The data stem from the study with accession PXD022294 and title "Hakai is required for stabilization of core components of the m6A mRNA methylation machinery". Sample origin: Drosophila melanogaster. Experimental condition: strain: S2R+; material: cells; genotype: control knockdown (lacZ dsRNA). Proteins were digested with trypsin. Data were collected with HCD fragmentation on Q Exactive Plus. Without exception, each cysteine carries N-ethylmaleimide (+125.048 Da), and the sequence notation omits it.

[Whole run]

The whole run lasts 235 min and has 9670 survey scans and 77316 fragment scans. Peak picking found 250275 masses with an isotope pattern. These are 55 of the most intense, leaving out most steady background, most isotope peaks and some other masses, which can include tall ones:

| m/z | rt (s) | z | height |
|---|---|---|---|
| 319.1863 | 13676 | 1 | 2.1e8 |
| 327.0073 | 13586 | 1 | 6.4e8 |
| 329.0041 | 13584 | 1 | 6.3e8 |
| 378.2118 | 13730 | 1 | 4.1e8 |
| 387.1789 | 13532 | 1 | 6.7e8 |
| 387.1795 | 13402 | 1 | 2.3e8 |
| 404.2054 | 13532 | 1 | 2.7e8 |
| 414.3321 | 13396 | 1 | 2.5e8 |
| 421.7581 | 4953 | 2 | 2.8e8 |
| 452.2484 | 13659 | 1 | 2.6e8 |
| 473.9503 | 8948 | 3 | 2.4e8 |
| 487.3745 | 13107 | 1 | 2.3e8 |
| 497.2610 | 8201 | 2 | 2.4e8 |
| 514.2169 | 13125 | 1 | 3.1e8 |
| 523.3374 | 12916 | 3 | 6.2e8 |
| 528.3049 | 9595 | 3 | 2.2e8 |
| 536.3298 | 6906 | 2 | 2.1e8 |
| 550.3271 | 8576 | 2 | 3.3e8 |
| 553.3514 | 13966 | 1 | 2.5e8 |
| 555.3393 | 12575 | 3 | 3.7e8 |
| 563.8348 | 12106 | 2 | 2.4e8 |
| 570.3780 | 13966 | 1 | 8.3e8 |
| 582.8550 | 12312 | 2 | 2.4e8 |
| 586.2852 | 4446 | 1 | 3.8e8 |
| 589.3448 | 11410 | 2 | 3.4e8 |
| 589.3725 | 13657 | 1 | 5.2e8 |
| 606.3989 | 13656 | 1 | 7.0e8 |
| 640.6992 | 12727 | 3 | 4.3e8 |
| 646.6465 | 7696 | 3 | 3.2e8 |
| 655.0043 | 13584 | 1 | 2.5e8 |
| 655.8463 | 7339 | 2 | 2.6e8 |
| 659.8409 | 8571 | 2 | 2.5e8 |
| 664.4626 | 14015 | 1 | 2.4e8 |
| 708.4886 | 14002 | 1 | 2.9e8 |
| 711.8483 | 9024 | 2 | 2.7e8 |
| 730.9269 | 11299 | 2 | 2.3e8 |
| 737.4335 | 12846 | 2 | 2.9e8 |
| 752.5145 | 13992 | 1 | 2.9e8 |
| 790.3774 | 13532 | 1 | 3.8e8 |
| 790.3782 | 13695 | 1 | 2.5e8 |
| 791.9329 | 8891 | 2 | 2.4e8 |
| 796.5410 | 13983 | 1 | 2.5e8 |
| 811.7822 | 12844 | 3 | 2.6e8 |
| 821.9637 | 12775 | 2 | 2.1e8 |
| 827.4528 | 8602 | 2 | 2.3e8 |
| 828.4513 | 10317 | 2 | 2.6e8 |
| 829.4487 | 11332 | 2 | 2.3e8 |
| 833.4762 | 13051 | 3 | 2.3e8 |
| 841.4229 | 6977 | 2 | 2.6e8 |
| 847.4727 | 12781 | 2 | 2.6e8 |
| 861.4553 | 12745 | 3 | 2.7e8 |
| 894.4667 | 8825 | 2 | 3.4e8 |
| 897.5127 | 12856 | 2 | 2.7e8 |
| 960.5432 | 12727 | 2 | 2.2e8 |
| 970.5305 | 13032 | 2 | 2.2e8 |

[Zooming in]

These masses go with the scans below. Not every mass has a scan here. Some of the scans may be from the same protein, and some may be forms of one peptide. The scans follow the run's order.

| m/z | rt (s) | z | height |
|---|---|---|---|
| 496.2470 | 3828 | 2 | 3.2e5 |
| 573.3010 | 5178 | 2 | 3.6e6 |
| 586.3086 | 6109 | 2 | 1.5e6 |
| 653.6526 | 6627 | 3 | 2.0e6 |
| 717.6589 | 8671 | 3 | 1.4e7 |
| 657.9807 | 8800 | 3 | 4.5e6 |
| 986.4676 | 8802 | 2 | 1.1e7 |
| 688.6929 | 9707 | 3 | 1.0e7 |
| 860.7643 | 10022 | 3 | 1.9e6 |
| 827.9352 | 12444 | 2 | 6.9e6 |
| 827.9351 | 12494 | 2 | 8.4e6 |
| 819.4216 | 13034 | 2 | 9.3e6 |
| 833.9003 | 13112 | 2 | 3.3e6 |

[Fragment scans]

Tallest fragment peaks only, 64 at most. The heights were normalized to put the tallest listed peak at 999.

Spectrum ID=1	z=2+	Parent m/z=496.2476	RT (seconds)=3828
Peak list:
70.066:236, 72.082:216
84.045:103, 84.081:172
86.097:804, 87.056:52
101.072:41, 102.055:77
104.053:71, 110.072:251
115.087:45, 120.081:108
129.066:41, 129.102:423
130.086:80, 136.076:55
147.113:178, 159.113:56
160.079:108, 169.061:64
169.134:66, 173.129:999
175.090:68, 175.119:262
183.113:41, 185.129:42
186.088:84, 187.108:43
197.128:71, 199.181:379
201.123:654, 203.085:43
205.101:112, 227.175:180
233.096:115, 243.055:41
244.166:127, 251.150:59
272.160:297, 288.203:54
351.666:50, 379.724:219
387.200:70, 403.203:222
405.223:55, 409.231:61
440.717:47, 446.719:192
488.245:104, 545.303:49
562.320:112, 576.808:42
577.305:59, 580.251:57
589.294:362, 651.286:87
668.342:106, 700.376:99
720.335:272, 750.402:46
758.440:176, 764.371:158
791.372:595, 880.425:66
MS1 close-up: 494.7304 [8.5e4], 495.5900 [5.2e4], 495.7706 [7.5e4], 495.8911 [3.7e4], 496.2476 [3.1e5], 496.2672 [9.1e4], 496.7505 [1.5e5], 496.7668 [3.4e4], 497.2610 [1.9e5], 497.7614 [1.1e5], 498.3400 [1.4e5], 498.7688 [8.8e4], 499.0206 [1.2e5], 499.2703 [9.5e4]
Marked peaks: 175.12 is y1 +R | 387.20 is y3 +PD | 488.25 is y4 +T | 589.29 is y5 +T | 720.34 is y6 +M | 791.37 is y7 +A | 201.12 is b2 +SL | 272.16 is b3 +A | 403.20 is b4 +M | 351.67 is y6-18^2 | 183.11 is b2-18 | 173.13 is a2 | 244.17 is a3 | 175.09 is internal-AM-28 | 185.13 is internal-LA | 203.09 is internal-AM | 205.10 is internal-MT-28 | 233.10 is internal-MT | 70.07 is imm. P | 86.10 is imm. L/I | 104.05 is imm. M
Matches:
1) SLAMTTPDR | 0.99
Protein: Dynein heavy chain, cytoplasmic (Dhc64C, P37276)

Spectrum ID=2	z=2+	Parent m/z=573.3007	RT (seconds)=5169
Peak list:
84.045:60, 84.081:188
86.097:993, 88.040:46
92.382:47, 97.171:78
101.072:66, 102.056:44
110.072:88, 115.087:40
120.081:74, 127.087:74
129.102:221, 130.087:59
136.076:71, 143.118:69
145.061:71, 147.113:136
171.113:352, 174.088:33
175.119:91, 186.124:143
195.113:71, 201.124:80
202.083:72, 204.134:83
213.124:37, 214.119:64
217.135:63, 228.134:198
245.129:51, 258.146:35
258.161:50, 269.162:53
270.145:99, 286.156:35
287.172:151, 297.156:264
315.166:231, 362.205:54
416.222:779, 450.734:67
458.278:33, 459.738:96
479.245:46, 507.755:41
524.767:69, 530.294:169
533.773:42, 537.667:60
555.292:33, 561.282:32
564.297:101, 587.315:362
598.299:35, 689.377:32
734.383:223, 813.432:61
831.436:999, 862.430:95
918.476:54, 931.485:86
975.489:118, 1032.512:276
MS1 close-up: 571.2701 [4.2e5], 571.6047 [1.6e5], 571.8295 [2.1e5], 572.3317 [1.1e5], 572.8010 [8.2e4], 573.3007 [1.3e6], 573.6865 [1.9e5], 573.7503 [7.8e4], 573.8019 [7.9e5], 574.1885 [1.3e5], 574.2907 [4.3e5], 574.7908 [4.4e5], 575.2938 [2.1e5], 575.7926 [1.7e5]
Marked peaks: 147.11 is y1 +K | 204.13 is y2 +G | 362.21 is y4 +GT | 530.29 is y6 +PA | 587.32 is y7 +G | 734.38 is y8 +F | 831.44 is y9 +P | 416.22 is y9^2 | 918.48 is y10 +S | 459.74 is y10^2 | 975.49 is y11 +G | 1032.51 is y12 +G | 171.11 is b2 +LG | 228.13 is b3 +G | 315.17 is b4 +S | 129.10 is y1-18 | 130.09 is y1-17 | 186.12 is y2-18 | 287.17 is y3-18 | 813.43 is y9-18 | 450.73 is y10-18^2 | 479.25 is y11-18^2 | 507.76 is y12-18^2 | 297.16 is b4-18 | 598.30 is b7-18 | 143.12 is a2 | 564.30 is precursor-18^2 | 145.06 is internal-GS | 202.08 is internal-GGS | 217.14 is internal-PF-28 | 245.13 is internal-PF | 84.08 is imm. K-17 | 86.10 is imm. L/I | 120.08 is imm. F
Matches:
1) LGGSPFGPAGTGK | 0.99
Protein: Dynein heavy chain, cytoplasmic (Dhc64C, P37276)

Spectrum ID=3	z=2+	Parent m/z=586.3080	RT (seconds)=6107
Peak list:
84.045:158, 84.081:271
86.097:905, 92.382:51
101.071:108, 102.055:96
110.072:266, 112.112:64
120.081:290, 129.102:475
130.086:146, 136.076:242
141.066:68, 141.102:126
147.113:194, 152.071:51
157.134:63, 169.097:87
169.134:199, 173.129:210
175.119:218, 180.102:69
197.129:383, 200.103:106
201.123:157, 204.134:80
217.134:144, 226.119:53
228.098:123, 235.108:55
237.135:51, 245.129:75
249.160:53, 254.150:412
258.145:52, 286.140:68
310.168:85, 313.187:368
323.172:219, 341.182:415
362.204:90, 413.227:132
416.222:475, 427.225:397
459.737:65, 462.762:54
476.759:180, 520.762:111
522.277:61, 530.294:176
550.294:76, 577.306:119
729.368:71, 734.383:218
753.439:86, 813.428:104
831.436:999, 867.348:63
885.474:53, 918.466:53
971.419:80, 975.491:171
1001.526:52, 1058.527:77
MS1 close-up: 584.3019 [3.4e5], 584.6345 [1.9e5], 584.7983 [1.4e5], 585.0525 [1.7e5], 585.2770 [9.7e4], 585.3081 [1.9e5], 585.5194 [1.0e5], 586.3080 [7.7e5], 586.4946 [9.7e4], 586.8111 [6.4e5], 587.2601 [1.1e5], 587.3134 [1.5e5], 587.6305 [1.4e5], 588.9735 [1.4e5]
Relative to scan 2, this peptide measures about 26.01 Da heavier. Shared peaks include that scan's y4, y6, y8, y9, y9^2, y10, y10^2 and y11. Shifted by that mass: scan 2's b2 to 197.13, b3 to 254.15, b4 to 341.18.
Marked peaks: 147.11 is y1 +K | 204.13 is y2 +G | 362.20 is y4 +GT | 530.29 is y6 +PA | 734.38 is y8 +FG | 831.44 is y9 +P | 416.22 is y9^2 | 918.47 is y10 +S | 459.74 is y10^2 | 975.49 is y11 +G | 197.13 is b2 +[Delta:H(2)C(2)]-LG | 254.15 is b3 +G | 341.18 is b4 +S | 129.10 is y1-18 | 130.09 is y1-17 | 813.43 is y9-18 | 323.17 is b4-18 | 112.11 is a1 | 169.13 is a2 | 313.19 is a4 | 577.31 is precursor-18^2 | 141.10 is internal-PA-28 | 169.10 is internal-PA | 217.13 is internal-PF-28 | 226.12 is internal-GPA | 245.13 is internal-PF | 84.08 is imm. K-17 | 86.10 is imm. L/I | 120.08 is imm. F
Matches:
1) [Delta:H(2)C(2)]-LGGSPFGPAGTGK | 0.85
Protein: Dynein heavy chain, cytoplasmic (Dhc64C, P37276)

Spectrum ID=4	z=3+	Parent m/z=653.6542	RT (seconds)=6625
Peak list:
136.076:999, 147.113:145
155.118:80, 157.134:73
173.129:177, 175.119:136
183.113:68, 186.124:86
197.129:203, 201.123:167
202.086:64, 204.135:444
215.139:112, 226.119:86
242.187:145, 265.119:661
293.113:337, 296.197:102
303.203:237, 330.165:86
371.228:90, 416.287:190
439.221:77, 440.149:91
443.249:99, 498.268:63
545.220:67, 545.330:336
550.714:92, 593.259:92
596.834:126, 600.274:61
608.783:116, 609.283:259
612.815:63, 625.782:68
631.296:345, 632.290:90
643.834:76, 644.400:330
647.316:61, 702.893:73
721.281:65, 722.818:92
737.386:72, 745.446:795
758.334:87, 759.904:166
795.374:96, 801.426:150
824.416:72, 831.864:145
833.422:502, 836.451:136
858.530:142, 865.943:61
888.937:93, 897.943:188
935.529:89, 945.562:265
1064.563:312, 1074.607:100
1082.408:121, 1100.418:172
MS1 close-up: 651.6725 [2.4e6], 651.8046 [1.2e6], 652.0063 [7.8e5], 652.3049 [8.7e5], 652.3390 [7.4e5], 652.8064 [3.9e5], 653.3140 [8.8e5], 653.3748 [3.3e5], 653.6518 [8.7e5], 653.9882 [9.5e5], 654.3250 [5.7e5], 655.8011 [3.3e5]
Marked peaks: 147.11 is y1 +K | 204.14 is y2 +G | 303.20 is y3 +V | 416.29 is y4 +L | 545.33 is y5 +E | 644.40 is y6 +V | 745.45 is y7 +T | 858.53 is y8 +I | 945.56 is y9 +S | 1074.61 is y10 +E | 759.90 is y14^2 | 833.42 is y15^2 +M[Oxidation] | 897.94 is y16^2 +E | 293.11 is b2 +YE | 440.15 is b3 +M[Oxidation] | 1100.42 is b9 | 550.71 is b9^2 | 186.12 is y2-18 | 801.43 is y15-64^2 | 824.42 is y15-18^2 | 865.94 is y16-64^2 | 888.94 is y16-18^2 | 1082.41 is b9-18 | 265.12 is a2 | 647.32 is precursor-18^3 | 173.13 is internal-SI-28 | 183.11 is internal-SI-18 | 197.13 is internal-IT-18 | 201.12 is internal-SI | 215.14 is internal-IT | 330.17 is internal-ESI | 443.25 is internal-ITVE | 136.08 is imm. Y
Matches:
1) YEM[Oxidation]DSNKESITVELVGK with an M+1 precursor | 0.99
Protein: Dynein heavy chain, cytoplasmic (Dhc64C, P37276)

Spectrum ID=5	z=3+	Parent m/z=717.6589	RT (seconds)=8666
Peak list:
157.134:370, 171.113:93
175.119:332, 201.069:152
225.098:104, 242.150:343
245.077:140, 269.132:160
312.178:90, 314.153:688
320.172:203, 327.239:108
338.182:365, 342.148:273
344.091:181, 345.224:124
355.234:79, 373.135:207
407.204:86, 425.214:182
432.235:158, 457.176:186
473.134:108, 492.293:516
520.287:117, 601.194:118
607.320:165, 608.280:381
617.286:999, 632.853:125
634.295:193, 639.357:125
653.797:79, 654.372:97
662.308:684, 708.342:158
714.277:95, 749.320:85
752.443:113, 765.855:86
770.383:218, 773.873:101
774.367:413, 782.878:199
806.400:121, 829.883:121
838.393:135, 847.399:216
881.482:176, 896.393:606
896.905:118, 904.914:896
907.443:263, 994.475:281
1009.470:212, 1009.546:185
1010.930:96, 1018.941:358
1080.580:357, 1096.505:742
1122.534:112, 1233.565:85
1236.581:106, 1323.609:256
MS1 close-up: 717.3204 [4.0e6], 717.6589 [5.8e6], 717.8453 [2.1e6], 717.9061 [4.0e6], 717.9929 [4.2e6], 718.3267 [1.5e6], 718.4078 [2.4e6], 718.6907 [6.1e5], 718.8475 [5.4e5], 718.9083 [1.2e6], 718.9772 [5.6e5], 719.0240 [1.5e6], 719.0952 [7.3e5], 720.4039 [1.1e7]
Marked peaks: 175.12 is y1 +R | 345.22 is y3 +GL | 492.29 is y4 +F | 607.32 is y5 +D | 770.38 is y6 +Y | 907.44 is y7 +H | 994.48 is y8 +S | 1122.53 is y9 +Q | 1236.58 is y10 +N | 1323.61 is y11 +S | 662.31 is y11^2 | 782.88 is y13^2 +QL | 847.40 is y14^2 +E | 904.91 is y15^2 +D | 1018.94 is y16^2 +C | 342.15 is b2 +LC | 457.18 is b3 +D | 714.28 is b5 +EQ | 653.80 is y11-17^2 | 773.87 is y13-18^2 | 774.37 is y13-17^2 | 838.39 is y14-18^2 | 314.15 is a2 | 171.11 is internal-GL | 225.10 is internal-SH | 242.15 is internal-QL | 245.08 is internal-DE | 344.09 is internal-CD | 373.14 is internal-DEQ | 473.13 is internal-CDE | 601.19 is internal-CDEQ
Matches:
1) LCDEQLSNQSHYDFGLR with an M+1 precursor | 0.99
Protein: Dynein heavy chain, cytoplasmic (Dhc64C, P37276)

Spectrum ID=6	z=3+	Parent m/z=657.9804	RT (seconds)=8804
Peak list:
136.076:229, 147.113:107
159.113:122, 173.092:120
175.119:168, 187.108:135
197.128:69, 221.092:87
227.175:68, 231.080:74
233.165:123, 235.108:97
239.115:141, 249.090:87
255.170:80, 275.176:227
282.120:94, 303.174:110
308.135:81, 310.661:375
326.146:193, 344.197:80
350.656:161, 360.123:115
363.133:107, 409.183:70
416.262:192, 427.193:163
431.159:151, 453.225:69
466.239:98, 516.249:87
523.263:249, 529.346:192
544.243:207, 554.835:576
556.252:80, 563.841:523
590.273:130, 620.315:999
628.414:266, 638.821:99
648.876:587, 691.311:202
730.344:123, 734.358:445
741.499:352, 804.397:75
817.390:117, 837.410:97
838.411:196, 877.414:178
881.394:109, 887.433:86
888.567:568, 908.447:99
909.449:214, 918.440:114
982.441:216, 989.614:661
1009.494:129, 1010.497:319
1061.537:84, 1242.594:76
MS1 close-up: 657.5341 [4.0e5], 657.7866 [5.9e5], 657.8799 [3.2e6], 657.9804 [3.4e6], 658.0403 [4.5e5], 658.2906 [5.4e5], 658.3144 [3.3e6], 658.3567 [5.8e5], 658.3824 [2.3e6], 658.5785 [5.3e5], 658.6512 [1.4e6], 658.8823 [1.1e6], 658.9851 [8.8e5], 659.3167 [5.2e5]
Marked peaks: 175.12 is y1 +R | 466.24 is y4 +YAG | 523.26 is y5 +G | 620.32 is y6 +P | 310.66 is y6^2 | 734.36 is y7 +N | 881.39 is y8 +M[Oxidation] | 982.44 is y9 +T | 1242.59 is y11 +FI | 187.11 is b2 +VS | 730.34 is b7 | 877.41 is b8 +F | 817.39 is y8-64 | 918.44 is y9-64 | 159.11 is a2 | 360.12 is internal-PDM[Oxidation] | 363.13 is internal-TM[Oxidation]N | 431.16 is internal-PDM[Oxidation]A | 544.24 is internal-PDM[Oxidation]AI | 691.31 is internal-PDM[Oxidation]AIF | 136.08 is imm. Y
Matches:
1) VSPDM[Oxidation]AIFITM[Oxidation]NPGYAGR | 0.99
Protein: Dynein heavy chain, cytoplasmic (Dhc64C, P37276)

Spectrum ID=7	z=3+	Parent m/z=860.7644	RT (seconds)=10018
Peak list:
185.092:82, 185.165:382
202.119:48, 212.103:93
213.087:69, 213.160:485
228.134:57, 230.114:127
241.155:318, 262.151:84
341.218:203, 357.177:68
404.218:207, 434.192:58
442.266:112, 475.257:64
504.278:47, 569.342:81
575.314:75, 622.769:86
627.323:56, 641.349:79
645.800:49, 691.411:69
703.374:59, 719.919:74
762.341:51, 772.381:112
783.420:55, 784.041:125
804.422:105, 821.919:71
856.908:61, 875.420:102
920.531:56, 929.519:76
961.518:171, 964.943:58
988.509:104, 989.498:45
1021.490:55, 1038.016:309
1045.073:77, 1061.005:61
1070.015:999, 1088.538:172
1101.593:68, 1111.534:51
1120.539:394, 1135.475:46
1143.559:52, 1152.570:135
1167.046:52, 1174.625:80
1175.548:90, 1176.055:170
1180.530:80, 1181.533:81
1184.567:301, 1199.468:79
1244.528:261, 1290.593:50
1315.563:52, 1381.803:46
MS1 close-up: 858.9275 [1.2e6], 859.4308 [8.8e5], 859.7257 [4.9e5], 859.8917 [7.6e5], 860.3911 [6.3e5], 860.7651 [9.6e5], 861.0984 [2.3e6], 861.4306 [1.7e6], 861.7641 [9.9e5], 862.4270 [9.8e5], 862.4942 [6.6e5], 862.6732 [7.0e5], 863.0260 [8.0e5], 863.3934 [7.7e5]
Marked peaks: 262.15 is y2 +SR | 504.28 is y4 +LE | 575.31 is y5 +A | 703.37 is y6 +Q | 804.42 is y7 +T | 856.91 is y13^2 | 964.94 is y15^2 +TD | 1021.49 is y16^2 +L | 1070.02 is y17^2 +P | 1120.54 is y18^2 +T | 1184.57 is y19^2 +Q | 213.16 is b2 +LV | 341.22 is b3 +Q | 442.27 is b4 +T | 988.51 is y9-64 | 1101.59 is y10-64 | 1038.02 is y17-64^2 | 1061.01 is y17-18^2 | 1088.54 is y18-64^2 | 1111.53 is y18-18^2 | 1152.57 is y19-64^2 | 1176.06 is y19-17^2 | 185.17 is a2 | 202.12 is internal-QT-28 | 212.10 is internal-QT-18 | 228.13 is internal-VQ | 230.11 is internal-QT
Matches:
1) LVQTPLTDRCYLTM[Oxidation]TQALESR | 0.99
Protein: Dynein heavy chain, cytoplasmic (Dhc64C, P37276)

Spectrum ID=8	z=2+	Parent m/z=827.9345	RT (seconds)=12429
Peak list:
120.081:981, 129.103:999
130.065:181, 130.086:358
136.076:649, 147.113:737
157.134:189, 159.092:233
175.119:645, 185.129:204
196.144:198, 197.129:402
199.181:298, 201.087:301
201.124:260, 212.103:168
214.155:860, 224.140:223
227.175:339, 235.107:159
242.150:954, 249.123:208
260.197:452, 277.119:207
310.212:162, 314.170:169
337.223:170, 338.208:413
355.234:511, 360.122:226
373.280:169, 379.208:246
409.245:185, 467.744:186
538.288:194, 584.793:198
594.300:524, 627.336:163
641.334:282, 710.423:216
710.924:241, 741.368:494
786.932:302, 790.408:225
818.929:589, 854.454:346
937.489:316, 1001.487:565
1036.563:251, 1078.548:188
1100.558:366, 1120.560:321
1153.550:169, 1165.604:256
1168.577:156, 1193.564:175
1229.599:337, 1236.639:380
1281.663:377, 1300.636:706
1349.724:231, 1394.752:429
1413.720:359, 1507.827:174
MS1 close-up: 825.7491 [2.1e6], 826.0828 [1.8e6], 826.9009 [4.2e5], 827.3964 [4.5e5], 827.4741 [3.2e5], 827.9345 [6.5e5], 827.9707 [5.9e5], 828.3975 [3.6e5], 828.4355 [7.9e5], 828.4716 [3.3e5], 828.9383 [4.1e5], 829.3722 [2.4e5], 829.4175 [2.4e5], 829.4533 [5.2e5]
Marked peaks: 175.12 is y1 +R | 379.21 is y3 +GF | 594.30 is y5 +SQ | 741.37 is y6 +F | 854.45 is y7 +L | 1001.49 is y8 +M[Oxidation] | 1100.56 is y9 +V | 1229.60 is y10 +E | 1300.64 is y11 +A | 1413.72 is y12 +I | 242.15 is b2 +QL | 355.23 is b3 +I | 937.49 is y8-64 | 1036.56 is y9-64 | 1165.60 is y10-64 | 1236.64 is y11-64 | 1349.72 is y12-64 | 224.14 is b2-18 | 337.22 is b3-18 | 338.21 is b3-17 | 409.25 is b4-17 | 538.29 is b5-17 | 214.16 is a2 | 818.93 is precursor-18^2 | 157.13 is internal-IA-28 | 185.13 is internal-IA | 199.18 is internal-LI-28 | 201.09 is internal-AE | 227.18 is internal-LI | 235.11 is internal-FS | 314.17 is internal-IAE | 120.08 is imm. F
Matches:
1) QLIAEVM[Oxidation]LFSQGFR | 0.99
Protein: Dynein heavy chain, cytoplasmic (Dhc64C, P37276)

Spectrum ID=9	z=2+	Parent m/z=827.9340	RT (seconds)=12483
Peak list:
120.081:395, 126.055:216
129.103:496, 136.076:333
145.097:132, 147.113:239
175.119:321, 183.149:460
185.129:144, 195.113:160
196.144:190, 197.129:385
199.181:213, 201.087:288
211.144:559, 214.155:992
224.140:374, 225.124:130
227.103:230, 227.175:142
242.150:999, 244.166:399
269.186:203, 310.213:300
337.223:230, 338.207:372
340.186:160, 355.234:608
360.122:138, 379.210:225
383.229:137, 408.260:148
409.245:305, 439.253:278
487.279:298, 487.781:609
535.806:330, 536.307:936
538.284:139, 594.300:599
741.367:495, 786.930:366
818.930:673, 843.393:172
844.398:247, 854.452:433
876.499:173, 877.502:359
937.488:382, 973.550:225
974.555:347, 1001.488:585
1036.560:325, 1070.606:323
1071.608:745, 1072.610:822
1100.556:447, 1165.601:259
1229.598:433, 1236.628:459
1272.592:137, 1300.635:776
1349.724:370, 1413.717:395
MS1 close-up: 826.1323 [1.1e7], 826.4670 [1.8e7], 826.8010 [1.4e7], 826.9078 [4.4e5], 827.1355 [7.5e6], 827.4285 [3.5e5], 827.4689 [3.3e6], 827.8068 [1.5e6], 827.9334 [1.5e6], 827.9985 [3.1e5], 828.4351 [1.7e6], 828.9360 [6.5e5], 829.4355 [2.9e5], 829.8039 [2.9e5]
Same precursor as scan 8. Shared peaks include that scan's y5, y6, y7, y8, y9, y10, y11 and y12.
Marked peaks: 175.12 is y1 +R | 379.21 is y3 +GF | 594.30 is y5 +SQ | 741.37 is y6 +F | 854.45 is y7 +L | 1001.49 is y8 +M[Oxidation] | 1100.56 is y9 +V | 1229.60 is y10 +E | 1300.64 is y11 +A | 1413.72 is y12 +I | 242.15 is b2 +QL | 355.23 is b3 +I | 937.49 is y8-64 | 1036.56 is y9-64 | 1165.60 is y10-64 | 1349.72 is y12-64 | 224.14 is b2-18 | 225.12 is b2-17 | 337.22 is b3-18 | 338.21 is b3-17 | 408.26 is b4-18 | 409.25 is b4-17 | 538.28 is b5-17 | 214.16 is a2 | 818.93 is precursor-18^2 | 185.13 is internal-IA | 199.18 is internal-LI-28 | 201.09 is internal-AE | 227.18 is internal-LI | 120.08 is imm. F
Matches:
1) QLIAEVM[Oxidation]LFSQGFR | 0.99
Protein: Dynein heavy chain, cytoplasmic (Dhc64C, P37276)

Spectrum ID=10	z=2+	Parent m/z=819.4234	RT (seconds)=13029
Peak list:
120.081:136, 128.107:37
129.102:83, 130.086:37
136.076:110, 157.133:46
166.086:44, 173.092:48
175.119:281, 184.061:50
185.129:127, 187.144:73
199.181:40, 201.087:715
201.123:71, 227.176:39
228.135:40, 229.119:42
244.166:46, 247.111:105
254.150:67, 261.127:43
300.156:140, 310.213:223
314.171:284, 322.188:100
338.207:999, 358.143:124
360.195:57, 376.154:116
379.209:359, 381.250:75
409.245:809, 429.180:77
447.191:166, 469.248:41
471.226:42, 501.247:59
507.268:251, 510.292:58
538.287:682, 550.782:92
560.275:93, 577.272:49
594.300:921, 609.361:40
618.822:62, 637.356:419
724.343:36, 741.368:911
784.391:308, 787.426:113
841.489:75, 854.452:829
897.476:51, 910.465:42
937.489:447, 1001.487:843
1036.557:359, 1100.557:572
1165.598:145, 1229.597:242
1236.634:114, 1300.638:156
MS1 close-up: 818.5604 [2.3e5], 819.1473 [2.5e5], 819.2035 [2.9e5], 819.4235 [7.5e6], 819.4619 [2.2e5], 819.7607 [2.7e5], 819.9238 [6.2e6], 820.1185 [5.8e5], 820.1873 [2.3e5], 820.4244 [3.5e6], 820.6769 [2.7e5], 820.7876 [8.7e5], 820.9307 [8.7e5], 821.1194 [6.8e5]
Relative to scan 9, this peptide measures about 17.02 Da lighter. The peaks in common include that scan's y3, y5, y6, y7, y8, y9, y10 and y11. Shifted by that mass: scan 9's b3 to 338.21.
Marked peaks: 175.12 is y1 +R | 322.19 is y2 +F | 379.21 is y3 +G | 507.27 is y4 +Q | 594.30 is y5 +S | 741.37 is y6 +F | 854.45 is y7 +L | 1001.49 is y8 +M[Oxidation] | 501.25 is y8^2 | 1100.56 is y9 +V | 550.78 is y9^2 | 1229.60 is y10 +E | 1300.64 is y11 +A | 338.21 is b3 +[Gln->pyro-Glu]-QLI | 409.25 is b4 +A | 538.29 is b5 +E | 637.36 is b6 +V | 784.39 is b7 +M[Oxidation] | 897.48 is b8 +L | 577.27 is y5-17 | 724.34 is y6-17 | 937.49 is y8-64 | 469.25 is y8-64^2 | 1036.56 is y9-64 | 1165.60 is y10-64 | 1236.63 is y11-64 | 310.21 is a3 | 381.25 is a4 | 510.29 is a5 | 609.36 is a6 | 787.43 is precursor-64^2 | 157.13 is internal-IA-28 | 173.09 is internal-AE-28 | 185.13 is internal-IA | 199.18 is internal-LI-28 | 201.09 is internal-AE | 201.12 is internal-EV-28 | 227.18 is internal-LI | 229.12 is internal-EV | 247.11 is internal-VM[Oxidation] | 261.13 is internal-M[Oxidation]L | 300.16 is internal-AEV | 314.17 is internal-IAE | 358.14 is internal-EVM[Oxidation]-18 | 360.20 is internal-VM[Oxidation]L | 376.15 is internal-EVM[Oxidation] | 447.19 is internal-AEVM[Oxidation] | 120.08 is imm. F
Matches:
1) [Gln->pyro-Glu]-QLIAEVM[Oxidation]LFSQGFR | 0.99
Protein: Dynein heavy chain, cytoplasmic (Dhc64C, P37276)

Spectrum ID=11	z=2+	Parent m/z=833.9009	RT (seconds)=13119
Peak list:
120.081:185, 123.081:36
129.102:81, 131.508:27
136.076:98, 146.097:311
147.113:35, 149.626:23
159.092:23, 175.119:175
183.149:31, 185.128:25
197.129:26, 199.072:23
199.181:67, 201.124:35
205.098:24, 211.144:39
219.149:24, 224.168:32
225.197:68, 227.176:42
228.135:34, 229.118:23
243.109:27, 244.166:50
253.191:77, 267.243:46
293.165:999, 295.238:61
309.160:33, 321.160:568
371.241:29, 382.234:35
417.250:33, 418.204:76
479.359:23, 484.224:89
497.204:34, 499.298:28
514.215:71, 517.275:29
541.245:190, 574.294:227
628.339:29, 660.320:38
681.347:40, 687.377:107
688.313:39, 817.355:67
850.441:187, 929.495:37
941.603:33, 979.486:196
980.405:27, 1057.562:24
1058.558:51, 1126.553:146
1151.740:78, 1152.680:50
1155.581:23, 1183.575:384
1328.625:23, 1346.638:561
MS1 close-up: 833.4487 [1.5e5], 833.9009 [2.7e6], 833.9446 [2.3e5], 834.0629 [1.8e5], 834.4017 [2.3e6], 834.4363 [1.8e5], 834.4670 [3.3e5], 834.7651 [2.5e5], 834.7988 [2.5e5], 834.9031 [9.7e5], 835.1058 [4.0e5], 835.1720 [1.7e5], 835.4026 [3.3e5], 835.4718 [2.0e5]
Marked peaks: 175.12 is y1 +R | 418.20 is y3 +QD | 517.28 is y4 +V | 574.29 is y5 +G | 687.38 is y6 +L | 850.44 is y7 +Y | 979.49 is y8 +E | 1126.55 is y9 +F | 1183.58 is y10 +G | 1346.64 is y11 +Y | 321.16 is b2 +[Delta:H(2)C(2)]-FF | 484.22 is b3 +Y | 541.25 is b4 +G | 688.31 is b5 +F | 817.36 is b6 +E | 1328.63 is y11-18 | 146.10 is a1 | 293.17 is a2 | 660.32 is a5 | 205.10 is internal-GF | 228.14 is internal-VQ | 497.20 is internal-YGFE | 120.08 is imm. F | 136.08 is imm. Y
Matches:
1) [Delta:H(2)C(2)]-FFYGFEYLGVQDR | 0.85
Protein: Dynein heavy chain, cytoplasmic (Dhc64C, P37276)

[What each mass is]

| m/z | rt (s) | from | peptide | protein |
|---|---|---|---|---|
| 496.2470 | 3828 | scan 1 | SLAMTTPDR | Dhc64C |
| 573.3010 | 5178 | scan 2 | LGGSPFGPAGTGK | Dhc64C |
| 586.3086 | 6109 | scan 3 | [Delta:H(2)C(2)]-LGGSPFGPAGTGK | Dhc64C |
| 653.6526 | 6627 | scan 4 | YEM[Oxidation]DSNKESITVELVGK with an M+1 precursor | Dhc64C |
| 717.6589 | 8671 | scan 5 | LCDEQLSNQSHYDFGLR with an M+1 precursor | Dhc64C |
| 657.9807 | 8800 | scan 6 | VSPDM[Oxidation]AIFITM[Oxidation]NPGYAGR | Dhc64C |
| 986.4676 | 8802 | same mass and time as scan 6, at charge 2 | VSPDM[Oxidation]AIFITM[Oxidation]NPGYAGR | Dhc64C |
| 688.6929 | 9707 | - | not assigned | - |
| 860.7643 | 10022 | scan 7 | LVQTPLTDRCYLTM[Oxidation]TQALESR | Dhc64C |
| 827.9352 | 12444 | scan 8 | QLIAEVM[Oxidation]LFSQGFR | Dhc64C |
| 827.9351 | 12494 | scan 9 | QLIAEVM[Oxidation]LFSQGFR | Dhc64C |
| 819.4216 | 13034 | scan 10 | [Gln->pyro-Glu]-QLIAEVM[Oxidation]LFSQGFR | Dhc64C |
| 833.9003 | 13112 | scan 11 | [Delta:H(2)C(2)]-FFYGFEYLGVQDR | Dhc64C |

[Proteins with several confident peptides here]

- Scans 1, 2, 3, 4, 5, 6, 7, 8, 9, 10 and 11: 8 peptides of Dynein heavy chain, cytoplasmic (Dhc64C, P37276). These scans cover residues 1855-1901, 1973-1989, 1993-2010, 2023-2045 and 2060-2076 of its 4639 residues.